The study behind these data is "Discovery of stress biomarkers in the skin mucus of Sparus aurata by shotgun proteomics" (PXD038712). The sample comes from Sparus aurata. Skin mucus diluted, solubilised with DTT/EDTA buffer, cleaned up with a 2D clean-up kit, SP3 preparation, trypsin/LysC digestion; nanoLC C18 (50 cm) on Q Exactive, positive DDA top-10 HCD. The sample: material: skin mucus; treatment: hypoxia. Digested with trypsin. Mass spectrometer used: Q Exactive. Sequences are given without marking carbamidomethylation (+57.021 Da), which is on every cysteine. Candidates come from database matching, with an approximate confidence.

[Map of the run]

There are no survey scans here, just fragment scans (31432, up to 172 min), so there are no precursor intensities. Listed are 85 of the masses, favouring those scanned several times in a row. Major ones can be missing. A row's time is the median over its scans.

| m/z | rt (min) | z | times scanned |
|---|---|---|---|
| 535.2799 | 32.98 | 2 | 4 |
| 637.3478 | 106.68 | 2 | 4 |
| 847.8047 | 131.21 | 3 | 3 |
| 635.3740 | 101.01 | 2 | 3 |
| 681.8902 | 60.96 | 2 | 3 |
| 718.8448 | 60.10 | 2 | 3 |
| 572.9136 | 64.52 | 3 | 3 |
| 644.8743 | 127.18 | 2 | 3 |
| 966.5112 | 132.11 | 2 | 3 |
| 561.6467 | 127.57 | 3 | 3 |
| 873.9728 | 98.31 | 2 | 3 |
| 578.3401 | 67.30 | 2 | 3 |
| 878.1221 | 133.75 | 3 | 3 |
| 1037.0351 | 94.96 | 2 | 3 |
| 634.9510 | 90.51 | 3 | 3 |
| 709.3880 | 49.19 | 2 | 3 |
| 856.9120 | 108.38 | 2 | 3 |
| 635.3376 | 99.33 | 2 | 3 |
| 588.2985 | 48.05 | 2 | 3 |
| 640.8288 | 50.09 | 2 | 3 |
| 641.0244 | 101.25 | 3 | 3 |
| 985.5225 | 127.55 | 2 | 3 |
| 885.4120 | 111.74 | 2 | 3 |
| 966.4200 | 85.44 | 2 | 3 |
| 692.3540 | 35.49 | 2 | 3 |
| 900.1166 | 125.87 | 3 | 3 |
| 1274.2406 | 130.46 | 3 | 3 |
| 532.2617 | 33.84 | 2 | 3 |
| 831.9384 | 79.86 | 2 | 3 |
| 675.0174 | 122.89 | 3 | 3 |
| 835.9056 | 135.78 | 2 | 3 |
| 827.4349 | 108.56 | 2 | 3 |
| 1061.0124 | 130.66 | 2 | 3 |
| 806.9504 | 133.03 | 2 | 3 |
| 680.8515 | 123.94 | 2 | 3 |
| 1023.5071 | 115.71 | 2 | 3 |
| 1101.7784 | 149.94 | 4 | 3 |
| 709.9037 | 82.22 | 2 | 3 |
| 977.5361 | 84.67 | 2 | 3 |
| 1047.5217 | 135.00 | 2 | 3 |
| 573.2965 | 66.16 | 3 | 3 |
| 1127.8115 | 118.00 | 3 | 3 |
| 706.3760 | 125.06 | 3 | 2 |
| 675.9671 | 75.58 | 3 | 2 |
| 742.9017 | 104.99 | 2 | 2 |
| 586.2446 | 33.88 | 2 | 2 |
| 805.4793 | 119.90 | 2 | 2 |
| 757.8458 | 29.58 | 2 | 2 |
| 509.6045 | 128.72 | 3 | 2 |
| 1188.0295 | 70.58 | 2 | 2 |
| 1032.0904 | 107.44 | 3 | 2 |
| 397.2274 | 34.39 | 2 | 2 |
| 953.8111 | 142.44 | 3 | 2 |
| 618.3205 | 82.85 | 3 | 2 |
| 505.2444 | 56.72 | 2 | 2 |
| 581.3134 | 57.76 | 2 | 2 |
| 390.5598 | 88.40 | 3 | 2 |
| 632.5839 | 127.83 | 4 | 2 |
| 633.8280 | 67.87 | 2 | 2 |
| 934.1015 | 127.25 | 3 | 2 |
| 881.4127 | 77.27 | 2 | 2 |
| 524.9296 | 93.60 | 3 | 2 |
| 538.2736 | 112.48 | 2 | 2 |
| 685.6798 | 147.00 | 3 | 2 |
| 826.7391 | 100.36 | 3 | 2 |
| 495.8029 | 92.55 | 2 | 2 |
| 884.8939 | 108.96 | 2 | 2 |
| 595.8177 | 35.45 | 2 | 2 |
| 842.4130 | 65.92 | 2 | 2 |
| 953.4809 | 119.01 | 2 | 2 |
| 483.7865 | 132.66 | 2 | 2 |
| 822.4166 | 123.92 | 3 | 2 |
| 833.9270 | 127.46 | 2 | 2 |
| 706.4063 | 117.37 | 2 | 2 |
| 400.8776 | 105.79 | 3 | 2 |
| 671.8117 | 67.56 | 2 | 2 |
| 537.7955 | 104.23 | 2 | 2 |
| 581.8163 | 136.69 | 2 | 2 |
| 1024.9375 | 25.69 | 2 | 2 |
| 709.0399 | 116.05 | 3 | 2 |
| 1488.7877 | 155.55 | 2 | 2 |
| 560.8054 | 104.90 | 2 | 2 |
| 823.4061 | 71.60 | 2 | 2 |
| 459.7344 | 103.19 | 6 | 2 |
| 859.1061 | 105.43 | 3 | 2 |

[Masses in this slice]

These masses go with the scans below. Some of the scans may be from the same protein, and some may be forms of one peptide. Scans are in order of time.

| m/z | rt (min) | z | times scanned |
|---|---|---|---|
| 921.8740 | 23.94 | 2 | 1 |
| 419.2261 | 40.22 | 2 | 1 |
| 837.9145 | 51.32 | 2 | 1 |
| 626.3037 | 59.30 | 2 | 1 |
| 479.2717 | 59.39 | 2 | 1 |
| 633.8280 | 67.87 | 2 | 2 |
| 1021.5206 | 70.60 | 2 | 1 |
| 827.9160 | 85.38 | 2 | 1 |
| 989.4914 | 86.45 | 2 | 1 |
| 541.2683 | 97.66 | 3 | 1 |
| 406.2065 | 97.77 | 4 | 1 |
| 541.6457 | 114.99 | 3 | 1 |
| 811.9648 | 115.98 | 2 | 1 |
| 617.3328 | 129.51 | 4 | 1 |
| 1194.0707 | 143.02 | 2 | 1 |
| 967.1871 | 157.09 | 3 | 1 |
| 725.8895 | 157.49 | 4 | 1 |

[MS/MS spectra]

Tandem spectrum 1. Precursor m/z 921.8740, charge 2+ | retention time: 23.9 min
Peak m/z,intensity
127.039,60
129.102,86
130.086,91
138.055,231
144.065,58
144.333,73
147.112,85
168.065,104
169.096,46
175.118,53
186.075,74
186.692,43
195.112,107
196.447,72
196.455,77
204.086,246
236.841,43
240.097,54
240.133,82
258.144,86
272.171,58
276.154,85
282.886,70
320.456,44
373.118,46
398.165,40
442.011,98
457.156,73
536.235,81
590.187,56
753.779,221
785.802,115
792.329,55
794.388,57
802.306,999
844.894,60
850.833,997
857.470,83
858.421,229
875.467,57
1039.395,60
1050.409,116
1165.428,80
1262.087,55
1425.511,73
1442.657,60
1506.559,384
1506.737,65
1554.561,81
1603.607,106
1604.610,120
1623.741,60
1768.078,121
Marked peaks: y1 +K at 147.112, y2 +E at 276.154, y6 at 792.329, y8 +EE at 1050.409, y9 +D at 1165.428, y12 +PED at 1506.559, y12++ at 753.779, y13 +P at 1603.607, y13++ at 802.306, y14++ +P at 850.833, b3 +AAP at 240.133, y1-H2O at 129.102, y1-NH3 at 130.086, y2-H2O at 258.144, int(AP) at 169.096, int(PP) at 195.112, int(PEDD) at 457.156, int(PPPED) at 536.235, y13 isotope at 1604.610
Assignment: AAPPPEDDEEEEEEEK
Estimated confidence: 0.99

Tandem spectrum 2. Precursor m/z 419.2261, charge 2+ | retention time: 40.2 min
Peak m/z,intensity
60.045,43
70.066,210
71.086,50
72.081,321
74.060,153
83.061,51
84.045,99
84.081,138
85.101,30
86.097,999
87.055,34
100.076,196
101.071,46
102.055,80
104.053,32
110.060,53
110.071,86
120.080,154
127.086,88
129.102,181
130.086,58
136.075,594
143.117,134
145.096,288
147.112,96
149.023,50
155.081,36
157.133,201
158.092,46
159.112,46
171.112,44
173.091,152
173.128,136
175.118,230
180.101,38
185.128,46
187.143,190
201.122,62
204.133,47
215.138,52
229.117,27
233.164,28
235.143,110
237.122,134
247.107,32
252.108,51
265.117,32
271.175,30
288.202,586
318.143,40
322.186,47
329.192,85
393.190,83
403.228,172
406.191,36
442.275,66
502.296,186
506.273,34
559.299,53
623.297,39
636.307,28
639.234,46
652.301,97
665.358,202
Marked peaks: y1 +R at 175.118, y2 +L at 288.202, y3 +D at 403.228, y4 +V at 502.296, y5 +Y at 665.358, b2 +AT at 173.091, y1-NH3 at 158.092, y2-NH3 at 271.175, b2-H2O at 155.081, b3-H2O at 318.143, a2 at 145.096, int(DL-CO) at 201.122, int(DL) at 229.117, int(TY-CO) at 237.122, int(TY-H2O) at 247.107, int(TY) at 265.117, immonium V at 72.081, immonium T at 74.060, immonium L/I at 86.097, immonium Y at 136.075
Assignment: ATYVDLR
Estimated confidence: 0.99

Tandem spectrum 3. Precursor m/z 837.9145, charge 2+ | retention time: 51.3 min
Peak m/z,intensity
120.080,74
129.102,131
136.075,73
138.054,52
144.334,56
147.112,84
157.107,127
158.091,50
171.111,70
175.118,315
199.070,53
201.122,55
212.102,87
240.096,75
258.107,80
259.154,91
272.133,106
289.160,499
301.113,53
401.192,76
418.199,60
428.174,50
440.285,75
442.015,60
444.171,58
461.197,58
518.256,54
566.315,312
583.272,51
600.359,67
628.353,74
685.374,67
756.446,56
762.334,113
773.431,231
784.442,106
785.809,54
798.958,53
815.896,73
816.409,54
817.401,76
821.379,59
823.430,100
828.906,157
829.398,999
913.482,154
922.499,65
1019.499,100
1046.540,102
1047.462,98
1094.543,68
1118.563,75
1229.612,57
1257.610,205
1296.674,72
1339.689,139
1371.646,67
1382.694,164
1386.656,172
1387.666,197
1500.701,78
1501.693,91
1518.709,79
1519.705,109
Marked peaks: y1 +R at 175.118, y2 +N at 289.160, y3 +E at 418.199, y6 +NTE at 762.334, y9 +GVE at 1047.462, y12 +NPI at 1371.646, y13 +F at 1518.709, b5 at 628.353, b6 +G at 685.374, b7 +V at 784.442, b8 +E at 913.482, b11 +NTE at 1257.610, b12 +E at 1386.656, b13 +N at 1500.701, y1-H2O at 157.107, y1-NH3 at 158.091, y2-NH3 at 272.133, y13-NH3 at 1501.693, b3-NH3 at 401.192, a5 at 600.359, a7 at 756.446, a11 at 1229.612, prec-H2O++ at 828.906, prec-NH3++ at 829.398, int(IG) at 171.111, int(NP) at 212.102, immonium F at 120.080, b12 isotope at 1387.666, y13 isotope at 1519.705
Assignment: RFNPIGVENTEENR
Estimated confidence: 0.99

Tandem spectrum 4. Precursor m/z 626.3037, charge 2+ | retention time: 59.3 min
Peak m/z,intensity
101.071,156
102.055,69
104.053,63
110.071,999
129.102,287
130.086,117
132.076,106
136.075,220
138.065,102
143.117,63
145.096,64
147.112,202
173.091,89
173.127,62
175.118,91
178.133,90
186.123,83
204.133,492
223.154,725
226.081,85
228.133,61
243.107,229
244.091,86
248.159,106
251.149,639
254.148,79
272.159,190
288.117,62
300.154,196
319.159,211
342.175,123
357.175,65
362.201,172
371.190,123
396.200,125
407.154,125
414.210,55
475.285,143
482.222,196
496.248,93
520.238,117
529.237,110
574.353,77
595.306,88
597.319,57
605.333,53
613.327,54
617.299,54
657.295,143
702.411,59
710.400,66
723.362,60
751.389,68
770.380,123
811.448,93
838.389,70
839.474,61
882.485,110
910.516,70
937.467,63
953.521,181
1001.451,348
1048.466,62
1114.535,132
Marked peaks: y1 +K at 147.112, y2 +G at 204.133, y3 +D at 319.159, y4 +Y at 482.222, y5 +L at 595.306, y6 +Q at 723.362, y7 +D at 838.389, y8 +Y at 1001.451, y9 +L at 1114.535, b2 +HL at 251.149, b3 +Y at 414.210, b4 +D at 529.237, b5 +Q at 657.295, b6 +L at 770.380, b8 +YD at 1048.466, y1-H2O at 129.102, y1-NH3 at 130.086, y2-H2O at 186.123, b3-H2O at 396.200, a2 at 223.154, prec-H2O++ at 617.299, int(DQ) at 244.091, int(DQL) at 357.175, int(YDQ) at 407.154, int(LYDQ) at 520.238, immonium Q at 101.071, immonium H at 110.071, immonium Y at 136.075
Assignment: HLYDQLYDGK
Estimated confidence: 0.99
Further peaks fit a co-eluting peptide: NQVTAVTADGSEQVINTK/3 at m/z 625.65, with b2 at 243.107, y2 at 248.159, b3 at 342.175, y3 at 362.201, y4 at 475.285, y5 at 574.353, b6 at 613.327, y6 at 702.411

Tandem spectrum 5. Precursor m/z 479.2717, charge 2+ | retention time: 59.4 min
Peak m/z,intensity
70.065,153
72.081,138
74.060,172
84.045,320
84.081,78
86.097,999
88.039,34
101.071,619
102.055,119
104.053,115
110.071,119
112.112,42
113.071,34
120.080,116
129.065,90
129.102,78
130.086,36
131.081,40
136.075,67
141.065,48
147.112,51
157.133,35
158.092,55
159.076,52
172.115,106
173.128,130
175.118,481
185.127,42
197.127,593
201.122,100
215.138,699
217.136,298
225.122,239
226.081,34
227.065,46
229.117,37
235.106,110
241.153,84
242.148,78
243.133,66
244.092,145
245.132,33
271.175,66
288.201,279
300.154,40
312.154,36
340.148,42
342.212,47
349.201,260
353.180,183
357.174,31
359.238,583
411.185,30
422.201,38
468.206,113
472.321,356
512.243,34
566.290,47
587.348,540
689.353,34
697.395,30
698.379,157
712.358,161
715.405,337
Marked peaks: y1 +R at 175.118, y2 +L at 288.201, y3 +A at 359.238, y4 +I at 472.321, y5 +D at 587.348, y6 +Q at 715.405, b2 +EL at 243.133, y1-NH3 at 158.092, y2-NH3 at 271.175, y3-NH3 at 342.212, y6-H2O at 697.395, y6-NH3 at 698.379, y6-H2O++ at 349.201, b2-H2O at 225.122, b3-H2O at 353.180, b4-H2O at 468.206, a1 at 102.055, a2 at 215.138, int(IA-CO) at 157.133, int(IA) at 185.127, int(DI-CO) at 201.122, int(DI) at 229.117, int(LQ) at 242.148, int(QD) at 244.092, int(DIA) at 300.154, int(LQD) at 357.174, immonium E-H2O at 84.045, immonium L/I at 86.097, immonium D at 88.039, immonium Q at 101.071
Assignment: ELQDIALR
Estimated confidence: 0.99

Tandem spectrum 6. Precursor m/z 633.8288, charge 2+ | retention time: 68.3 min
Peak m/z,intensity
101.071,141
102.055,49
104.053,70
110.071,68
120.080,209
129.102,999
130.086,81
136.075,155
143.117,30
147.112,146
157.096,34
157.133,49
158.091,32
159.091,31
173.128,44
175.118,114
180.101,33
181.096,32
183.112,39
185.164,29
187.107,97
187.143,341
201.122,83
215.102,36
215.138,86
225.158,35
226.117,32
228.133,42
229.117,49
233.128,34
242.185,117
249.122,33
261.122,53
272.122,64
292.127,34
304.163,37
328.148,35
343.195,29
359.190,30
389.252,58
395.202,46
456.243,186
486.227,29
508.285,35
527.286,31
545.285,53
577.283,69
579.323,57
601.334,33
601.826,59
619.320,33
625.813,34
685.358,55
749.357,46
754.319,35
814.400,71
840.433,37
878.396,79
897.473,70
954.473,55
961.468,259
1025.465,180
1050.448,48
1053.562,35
Marked peaks: y1 +R at 175.118, y3 +GY at 395.202, y4 +L at 508.285, y5 +A at 579.323, y7 +NF at 840.433, y8 +N at 954.473, y10++ +AQ at 577.283, y1-NH3 at 158.091, a2 at 157.133, immonium Q at 101.071, immonium F at 120.080, immonium Y at 136.075
Assignment: LAQNNFALGYR
Estimated confidence: 0.90
Further peaks fit a co-eluting peptide: LKFENELAM[Oxidation]R/2 at m/z 633.83, with b2 at 242.185, b3 at 389.252, y6 at 749.357, y7 at 878.396, y8 at 1025.465

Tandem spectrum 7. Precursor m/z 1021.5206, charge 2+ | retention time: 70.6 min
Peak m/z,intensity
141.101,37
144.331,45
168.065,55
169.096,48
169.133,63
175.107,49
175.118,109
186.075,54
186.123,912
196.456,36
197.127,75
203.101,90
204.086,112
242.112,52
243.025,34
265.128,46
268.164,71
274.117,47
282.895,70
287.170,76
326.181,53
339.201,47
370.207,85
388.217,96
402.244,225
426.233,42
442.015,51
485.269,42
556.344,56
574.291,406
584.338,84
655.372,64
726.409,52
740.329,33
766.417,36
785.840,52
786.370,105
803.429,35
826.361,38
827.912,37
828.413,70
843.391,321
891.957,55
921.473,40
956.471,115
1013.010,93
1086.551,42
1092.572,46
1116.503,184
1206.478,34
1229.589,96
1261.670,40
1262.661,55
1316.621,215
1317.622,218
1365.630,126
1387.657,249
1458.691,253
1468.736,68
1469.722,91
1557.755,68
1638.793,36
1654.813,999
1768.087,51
Marked peaks: y1 +R at 175.118, y3 +LN at 402.244, y5 +GD at 574.291, y7 +PD at 786.370, y8 +G at 843.391, y9 +I at 956.471, y10 +C at 1116.503, y11 +L at 1229.589, y12 +S at 1316.621, y13 +A at 1387.657, y14 +A at 1458.691, y15 +V at 1557.755, y16 +P at 1654.813, y16++ at 827.912, y17++ +K at 891.957, b2 +TT at 203.101, b4 +GK at 388.217, b5 +P at 485.269, b6 +V at 584.338, b7 +A at 655.372, b8 +A at 726.409, b11 +SLC at 1086.551, b15 at 1468.736, y8-NH3 at 826.361, b3-H2O at 242.112, b4-H2O at 370.207, a2 at 175.107, a6 at 556.344, prec-NH3++ at 1013.010, int(PV-CO) at 169.133, int(GK) at 186.123, int(PV) at 197.127, int(PVA) at 268.164, int(TGK) at 287.170, int(PVAA) at 339.201, int(PVAAS) at 426.233, y16++ isotope at 828.413, y12 isotope at 1317.622
Assignment: TTGKPVAASLCIGPDGDLNR
Estimated confidence: 0.99

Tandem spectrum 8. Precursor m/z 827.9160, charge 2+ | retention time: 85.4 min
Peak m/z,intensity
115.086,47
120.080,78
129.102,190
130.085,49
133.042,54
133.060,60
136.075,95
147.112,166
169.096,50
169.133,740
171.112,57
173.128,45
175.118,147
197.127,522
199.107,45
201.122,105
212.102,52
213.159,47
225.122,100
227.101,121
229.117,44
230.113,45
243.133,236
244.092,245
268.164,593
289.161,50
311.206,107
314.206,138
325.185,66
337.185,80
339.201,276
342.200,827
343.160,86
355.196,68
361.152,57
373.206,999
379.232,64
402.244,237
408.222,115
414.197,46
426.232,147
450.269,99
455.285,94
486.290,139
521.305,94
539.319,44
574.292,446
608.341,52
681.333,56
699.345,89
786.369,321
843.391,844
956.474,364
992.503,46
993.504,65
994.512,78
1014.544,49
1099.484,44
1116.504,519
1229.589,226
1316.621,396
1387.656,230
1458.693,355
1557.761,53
Compared with scan 7, the neutral mass is about 387.21 Da lighter. Recurring here: that scan's y8, y9, y10, y11, y12, y13, y14 and y15. Shifted by that mass: scan 7's b6 to 197.127 (b2 here), b7 to 268.164 (b3 here), b8 to 339.201 (b4 here), b11 to 699.345 (b7 here).
Marked peaks: y1 +R at 175.118, y2 +N at 289.161, y3 +L at 402.244, y5 +GD at 574.292, y7 +PD at 786.369, y8 +G at 843.391, y9 +I at 956.474, y10 +C at 1116.504, y11 +L at 1229.589, y12 +S at 1316.621, y13 +A at 1387.656, y14 +A at 1458.693, y15 +V at 1557.761, b2 +PV at 197.127, b3 +A at 268.164, b4 +A at 339.201, b5 +S at 426.232, b6 +L at 539.319, b7 +C at 699.345, y10-NH3 at 1099.484, b5-H2O at 408.222, b6-H2O at 521.305, b7-H2O at 681.333, a2 at 169.133, a4 at 311.206, int(VA) at 171.112, int(SL-CO) at 173.128, int(SL) at 201.122, int(AAS-H2O) at 212.102, int(DL) at 229.117, int(AAS) at 230.113, int(DLN) at 343.160, int(SLC) at 361.152, immonium C(cam) at 133.042
Assignment: PVAASLCIGPDGDLNR
Estimated confidence: 0.99

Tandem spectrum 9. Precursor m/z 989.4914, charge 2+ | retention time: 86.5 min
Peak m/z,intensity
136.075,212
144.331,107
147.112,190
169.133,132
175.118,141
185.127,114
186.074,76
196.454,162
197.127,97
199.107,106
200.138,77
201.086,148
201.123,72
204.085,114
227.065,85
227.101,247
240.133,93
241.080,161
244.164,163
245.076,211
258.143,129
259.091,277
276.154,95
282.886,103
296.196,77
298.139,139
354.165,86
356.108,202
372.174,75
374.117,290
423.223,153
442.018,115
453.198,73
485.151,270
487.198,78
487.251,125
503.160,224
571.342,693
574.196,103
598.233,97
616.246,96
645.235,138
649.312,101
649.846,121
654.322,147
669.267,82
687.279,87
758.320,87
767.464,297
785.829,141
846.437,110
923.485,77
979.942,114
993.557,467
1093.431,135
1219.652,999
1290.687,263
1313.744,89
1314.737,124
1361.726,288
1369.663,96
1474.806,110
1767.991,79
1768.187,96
Marked peaks: none
Assignment: unidentified

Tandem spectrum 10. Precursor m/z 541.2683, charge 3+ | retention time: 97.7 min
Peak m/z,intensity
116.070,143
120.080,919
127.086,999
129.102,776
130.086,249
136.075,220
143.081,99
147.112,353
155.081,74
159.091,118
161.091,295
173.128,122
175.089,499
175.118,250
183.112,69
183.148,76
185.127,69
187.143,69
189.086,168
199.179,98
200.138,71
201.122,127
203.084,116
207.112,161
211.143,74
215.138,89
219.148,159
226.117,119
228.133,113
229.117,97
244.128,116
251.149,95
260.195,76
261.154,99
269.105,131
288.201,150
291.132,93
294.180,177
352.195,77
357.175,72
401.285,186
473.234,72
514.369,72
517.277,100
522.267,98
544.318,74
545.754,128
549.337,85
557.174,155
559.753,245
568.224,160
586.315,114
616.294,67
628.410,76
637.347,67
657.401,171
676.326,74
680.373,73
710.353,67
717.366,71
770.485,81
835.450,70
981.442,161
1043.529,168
Marked peaks: y1 +K at 147.112, y2 +F at 294.180, y5 +AAL at 549.337, y6 +M at 680.373, y9 +PEH at 1043.529, y9++ at 522.267, y10++ +K at 586.315, y12++ +FD at 717.366, b2 +TS at 189.086, b6 at 676.326, y1-H2O at 129.102, y1-NH3 at 130.086, a2 at 161.091, immonium F at 120.080
Assignment: TSFDKPEHMAALFK
Estimated confidence: 0.90

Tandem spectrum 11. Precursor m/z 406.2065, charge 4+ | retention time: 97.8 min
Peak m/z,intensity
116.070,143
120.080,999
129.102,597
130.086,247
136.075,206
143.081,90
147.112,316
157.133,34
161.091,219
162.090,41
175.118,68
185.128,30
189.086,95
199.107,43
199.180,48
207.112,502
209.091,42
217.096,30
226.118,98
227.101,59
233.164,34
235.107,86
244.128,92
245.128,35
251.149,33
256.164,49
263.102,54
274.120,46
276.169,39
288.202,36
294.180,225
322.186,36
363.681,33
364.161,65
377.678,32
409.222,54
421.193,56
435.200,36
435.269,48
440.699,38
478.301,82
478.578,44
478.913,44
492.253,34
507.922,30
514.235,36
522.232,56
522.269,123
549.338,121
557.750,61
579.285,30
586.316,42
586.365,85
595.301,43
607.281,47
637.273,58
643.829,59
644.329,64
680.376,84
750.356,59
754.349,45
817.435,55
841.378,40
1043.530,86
Same neutral mass as scan 10, at another charge and at about the same time. Shared peaks include that scan's b2, y1, y2, y5, y6, y9, y9++ and y10++.
Marked peaks: y1 +K at 147.112, y2 +F at 294.180, y4 +AL at 478.301, y5 +A at 549.338, y6 +M at 680.376, y7 +H at 817.435, y7++ at 409.222, y9 +PE at 1043.530, y9++ at 522.269, y10++ +K at 586.316, y11++ +D at 643.829, y12+++ +F at 478.578, b2 +TS at 189.086, y1-H2O at 129.102, y1-NH3 at 130.086, y2-H2O at 276.169, a2 at 161.091, int(AA) at 143.081, int(AL-CO) at 157.133, int(AL) at 185.128, int(PE-CO) at 199.107, int(SF-CO) at 207.112, int(PE-H2O) at 209.091, int(SF-H2O) at 217.096, int(PE) at 227.101, int(SF) at 235.107, int(DK) at 244.128, int(AAL) at 256.164, int(FD) at 263.102, int(MAA) at 274.120, int(PEH) at 364.161, int(KPEH) at 492.253, int(PEHMAA) at 637.273, immonium F at 120.080, y12+++ isotope at 478.913, y11++ isotope at 644.329
Assignment: TSFDKPEHMAALFK
Estimated confidence: 0.99

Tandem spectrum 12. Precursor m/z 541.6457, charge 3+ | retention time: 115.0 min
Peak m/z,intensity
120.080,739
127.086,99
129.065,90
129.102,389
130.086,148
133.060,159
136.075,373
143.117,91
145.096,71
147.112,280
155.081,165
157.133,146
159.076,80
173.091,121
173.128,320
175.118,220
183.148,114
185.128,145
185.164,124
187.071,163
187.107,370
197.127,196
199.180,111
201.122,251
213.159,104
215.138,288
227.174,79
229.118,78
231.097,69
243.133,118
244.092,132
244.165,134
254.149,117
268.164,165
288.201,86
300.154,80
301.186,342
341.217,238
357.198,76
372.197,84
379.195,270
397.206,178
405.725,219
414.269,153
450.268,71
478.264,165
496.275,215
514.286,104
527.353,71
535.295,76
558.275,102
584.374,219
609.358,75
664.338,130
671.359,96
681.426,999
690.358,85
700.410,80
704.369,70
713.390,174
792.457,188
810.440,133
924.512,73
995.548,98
Marked peaks: y1 +K at 147.112, y2 +P at 244.165, y3 +G at 301.186, y4 +L at 414.269, y5 +L at 527.353, y6 +G at 584.374, y7 +P at 681.426, y7++ at 341.217, y9 +DQ at 924.512, y10 +A at 995.548, b2 +EL at 243.133, b5 +ATV at 514.286, y1-H2O at 129.102, y1-NH3 at 130.086, y8-NH3 at 792.457, b4-H2O at 397.206, b5-H2O at 496.275, b6-H2O at 609.358, a2 at 215.138, int(PGL) at 268.164, int(LAD) at 300.154
Assignment: ELATVLADQPGLLGPK via the M+1 peak
Estimated confidence: 0.90

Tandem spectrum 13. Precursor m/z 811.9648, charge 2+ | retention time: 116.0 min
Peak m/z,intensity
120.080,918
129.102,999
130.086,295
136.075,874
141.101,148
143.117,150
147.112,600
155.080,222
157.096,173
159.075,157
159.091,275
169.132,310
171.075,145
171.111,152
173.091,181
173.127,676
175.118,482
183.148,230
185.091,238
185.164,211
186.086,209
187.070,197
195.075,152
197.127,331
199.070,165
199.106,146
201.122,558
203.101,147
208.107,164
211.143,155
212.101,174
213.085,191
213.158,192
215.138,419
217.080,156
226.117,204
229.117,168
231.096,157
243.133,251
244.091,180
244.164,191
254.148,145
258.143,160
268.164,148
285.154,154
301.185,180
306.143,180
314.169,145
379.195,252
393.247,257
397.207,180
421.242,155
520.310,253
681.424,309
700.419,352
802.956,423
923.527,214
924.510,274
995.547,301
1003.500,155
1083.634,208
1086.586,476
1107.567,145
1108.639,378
Marked peaks: y1 +K at 147.112, y2 +P at 244.164, y3 +G at 301.185, y7 at 681.424, y9 +DQ at 924.510, y10 +A at 995.547, y11 +L at 1108.639, b2 +EL at 243.133, b3 +A at 314.169, y1-H2O at 129.102, y1-NH3 at 130.086, b4-H2O at 397.207, a2 at 215.138, int(PGL) at 268.164
Assignment: ELATVLADQPGLLGPK via the M+1 peak
Estimated confidence: 0.90

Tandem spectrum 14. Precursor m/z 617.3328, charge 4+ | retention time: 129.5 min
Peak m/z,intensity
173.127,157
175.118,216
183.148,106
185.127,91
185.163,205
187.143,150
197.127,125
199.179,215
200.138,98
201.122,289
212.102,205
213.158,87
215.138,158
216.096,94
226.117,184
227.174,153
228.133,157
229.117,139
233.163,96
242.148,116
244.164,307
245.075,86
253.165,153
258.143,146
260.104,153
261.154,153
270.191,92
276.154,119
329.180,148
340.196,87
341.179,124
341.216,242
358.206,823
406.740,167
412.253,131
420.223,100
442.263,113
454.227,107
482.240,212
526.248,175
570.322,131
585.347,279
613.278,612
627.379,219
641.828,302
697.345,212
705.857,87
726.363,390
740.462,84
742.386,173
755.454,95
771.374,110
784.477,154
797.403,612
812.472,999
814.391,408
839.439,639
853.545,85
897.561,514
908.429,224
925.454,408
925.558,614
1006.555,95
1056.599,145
Marked peaks: y2 +NK at 261.154, y3 +P at 358.206, y7 at 742.386, y8 +P at 839.439, y8++ at 420.223, y13++ at 641.828, y14++ +Q at 705.857, y15++ +M at 771.374, b2 +LR at 270.191, b5 +PAF at 585.347, b7 +LG at 755.454, b8 +G at 812.472, b8++ at 406.740, b9 +I at 925.558, b10 +M at 1056.599, y3-H2O at 340.196, y3-NH3 at 341.179, y14-NH3++ at 697.345, b2-NH3 at 253.165, b3-H2O++ at 175.118, a8 at 784.477, a9 at 897.561, int(LGG) at 228.133, int(LGGI) at 341.216, int(PPGMV) at 482.240
Assignment: LRPAFLGGIMQGSGNKPPGMVPNK
Estimated confidence: 0.90

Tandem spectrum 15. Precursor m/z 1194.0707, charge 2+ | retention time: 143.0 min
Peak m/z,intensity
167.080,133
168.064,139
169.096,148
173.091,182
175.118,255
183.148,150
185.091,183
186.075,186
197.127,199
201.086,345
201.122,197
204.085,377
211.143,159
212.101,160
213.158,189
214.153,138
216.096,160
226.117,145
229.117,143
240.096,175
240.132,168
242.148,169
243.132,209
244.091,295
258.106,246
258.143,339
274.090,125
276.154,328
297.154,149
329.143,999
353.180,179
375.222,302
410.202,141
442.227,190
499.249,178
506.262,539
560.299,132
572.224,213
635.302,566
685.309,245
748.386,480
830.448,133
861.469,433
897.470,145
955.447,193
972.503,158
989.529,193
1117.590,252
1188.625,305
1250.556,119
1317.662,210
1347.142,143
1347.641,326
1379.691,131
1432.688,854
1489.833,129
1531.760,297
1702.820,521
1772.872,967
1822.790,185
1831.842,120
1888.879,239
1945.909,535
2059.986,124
Marked peaks: y2 +EK at 276.154, y3 +V at 375.222, y4 +M at 506.262, y5 +E at 635.302, y6 +L at 748.386, y7 +L at 861.469, y8 +Q at 989.529, y9 +Q at 1117.590, y10 +A at 1188.625, y11 +E at 1317.662, y12 +D at 1432.688, y13 +V at 1531.760, y15 +GN at 1702.820, y17 +GE at 1888.879, y18 +G at 1945.909, b2 +AE at 201.086, b3 +Q at 329.143, b4 +L at 442.227, b5 +G at 499.249, b7 +GE at 685.309, b10 +GNV at 955.447, y2-H2O at 258.143, y8-NH3 at 972.503, a2 at 173.091, int(VE-CO) at 201.122, int(QL-CO) at 214.153, int(VE) at 229.117, int(EQ-H2O) at 240.096, int(QL) at 242.148, int(LE) at 243.132, int(GGE) at 244.091, int(EQ) at 258.106
Assignment: AEQLGGEGNVDEAQQLLEMVEK
Estimated confidence: 0.99

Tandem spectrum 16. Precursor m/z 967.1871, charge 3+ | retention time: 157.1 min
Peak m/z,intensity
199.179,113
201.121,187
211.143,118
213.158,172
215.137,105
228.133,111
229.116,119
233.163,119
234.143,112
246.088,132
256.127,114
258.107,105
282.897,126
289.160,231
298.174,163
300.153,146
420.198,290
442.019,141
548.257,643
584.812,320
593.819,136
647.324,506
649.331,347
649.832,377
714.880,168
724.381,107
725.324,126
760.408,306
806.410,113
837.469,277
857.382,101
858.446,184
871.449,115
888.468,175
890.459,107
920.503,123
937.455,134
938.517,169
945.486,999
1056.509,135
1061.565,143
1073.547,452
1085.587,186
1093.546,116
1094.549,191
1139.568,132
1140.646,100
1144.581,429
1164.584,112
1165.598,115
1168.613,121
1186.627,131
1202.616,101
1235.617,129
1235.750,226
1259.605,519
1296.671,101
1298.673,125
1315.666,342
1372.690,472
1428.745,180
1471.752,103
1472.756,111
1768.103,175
Marked peaks: y2 +NR at 289.160, y3 +M at 420.198, y4 +Q at 548.257, y5 +V at 647.324, y6 +L at 760.408, y7 +Q at 888.468, y8 +G at 945.486, y9 +Q at 1073.547, y10 +A at 1144.581, y11 +D at 1259.605, y12 +L at 1372.690, y13 +V at 1471.752, b3 +SPL at 298.174, b7 at 724.381, b8 +L at 837.469, b9 +T at 938.517, b10 +F at 1085.587, b11 +T at 1186.627, b12 +E at 1315.666, b13 +L at 1428.745, y9-NH3 at 1056.509, b9-H2O at 920.503, b11-H2O at 1168.613, int(LD-CO) at 201.121, int(PL) at 211.143, int(LV) at 213.158, int(LT) at 215.137, int(VQ) at 228.133, int(LD) at 229.116, int(MN) at 246.088, int(LDA) at 300.153, y13 isotope at 1472.756
Assignment: SPLPSELLTFTELVLDAQGQLVQMNR
Estimated confidence: 0.90

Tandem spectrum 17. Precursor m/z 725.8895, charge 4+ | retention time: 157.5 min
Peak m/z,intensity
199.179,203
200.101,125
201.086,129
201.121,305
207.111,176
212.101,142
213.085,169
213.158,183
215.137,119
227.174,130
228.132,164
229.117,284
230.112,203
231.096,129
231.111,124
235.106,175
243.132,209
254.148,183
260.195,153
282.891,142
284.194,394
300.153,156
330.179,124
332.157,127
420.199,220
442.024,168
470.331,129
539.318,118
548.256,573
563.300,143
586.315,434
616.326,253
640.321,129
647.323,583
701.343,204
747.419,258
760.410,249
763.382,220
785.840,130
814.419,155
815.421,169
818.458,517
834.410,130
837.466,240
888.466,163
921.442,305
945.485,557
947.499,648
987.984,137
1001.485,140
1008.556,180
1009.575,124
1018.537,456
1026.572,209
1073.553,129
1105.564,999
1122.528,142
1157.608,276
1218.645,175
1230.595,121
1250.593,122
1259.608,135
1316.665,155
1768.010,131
Marked peaks: y3 +MNR at 420.199, y4 +Q at 548.256, y5 +V at 647.323, y6 +L at 760.410, y7 +Q at 888.466, y8 +G at 945.485, y9 +Q at 1073.553, y11 +DA at 1259.608, b8 at 837.466
Assignment: SPLPSELLTFTELVLDAQGQLVQMNR via the M+1 peak
Estimated confidence: 0.90

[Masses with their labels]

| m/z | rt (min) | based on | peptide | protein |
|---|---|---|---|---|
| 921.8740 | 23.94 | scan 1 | AAPPPEDDEEEEEEEK | PDS5B |
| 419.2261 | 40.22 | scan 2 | ATYVDLR | Bryoporin-like (A0A671XS76) |
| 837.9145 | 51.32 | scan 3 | RFNPIGVENTEENR | ALDOC |
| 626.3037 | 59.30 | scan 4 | HLYDQLYDGK | Bryoporin-like (A0A671XS76) |
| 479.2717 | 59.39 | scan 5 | ELQDIALR | ALDOC |
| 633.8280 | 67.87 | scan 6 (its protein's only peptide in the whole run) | LAQNNFALGYR | VDAC3 (rests on one peptide) |
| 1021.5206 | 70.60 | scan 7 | TTGKPVAASLCIGPDGDLNR | Betaine-homocysteine methyltransferase (A0A671VFF0) |
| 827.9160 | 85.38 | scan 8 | PVAASLCIGPDGDLNR | Betaine-homocysteine methyltransferase (A0A671VFF0) |
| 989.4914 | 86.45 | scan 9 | no label | - |
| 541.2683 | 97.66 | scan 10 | TSFDKPEHMAALFK | NCKAP1 |
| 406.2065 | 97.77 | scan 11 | TSFDKPEHMAALFK | NCKAP1 |
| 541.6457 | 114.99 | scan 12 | ELATVLADQPGLLGPK via the M+1 peak | NCKAP1 |
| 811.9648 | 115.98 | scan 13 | ELATVLADQPGLLGPK via the M+1 peak | NCKAP1 |
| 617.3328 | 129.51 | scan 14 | LRPAFLGGIMQGSGNKPPGMVPNK | gstk1 |
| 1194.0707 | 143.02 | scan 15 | AEQLGGEGNVDEAQQLLEMVEK | a variant or close relative of LUC7L |
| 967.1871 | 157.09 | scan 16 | SPLPSELLTFTELVLDAQGQLVQMNR | ACACA |
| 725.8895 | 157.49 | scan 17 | SPLPSELLTFTELVLDAQGQLVQMNR via the M+1 peak | ACACA |

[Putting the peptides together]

- Scans 2 and 4: 2 peptides of Bryoporin-like (LOC115574957, A0A671XS76). These scans cover residues 122-131 and 150-156 of its 177 residues.
- Scans 3 and 5: 2 peptides of Fructose-bisphosphate aldolase (ALDOC, A0A671WRF5). These scans cover residues 76-83 and 104-117 of its 424 residues.
- Scans 7 and 8: 2 peptides of Betaine-homocysteine methyltransferase (LOC115592654, A0A671VFF0). These scans cover residues 211-230 of its 440 residues.
- Scans 10, 11, 12 and 13: 2 peptides of Nck-associated protein 1 (NCKAP1, A0A671VT59). These scans cover residues 358-373 and 888-901 of its 1134 residues.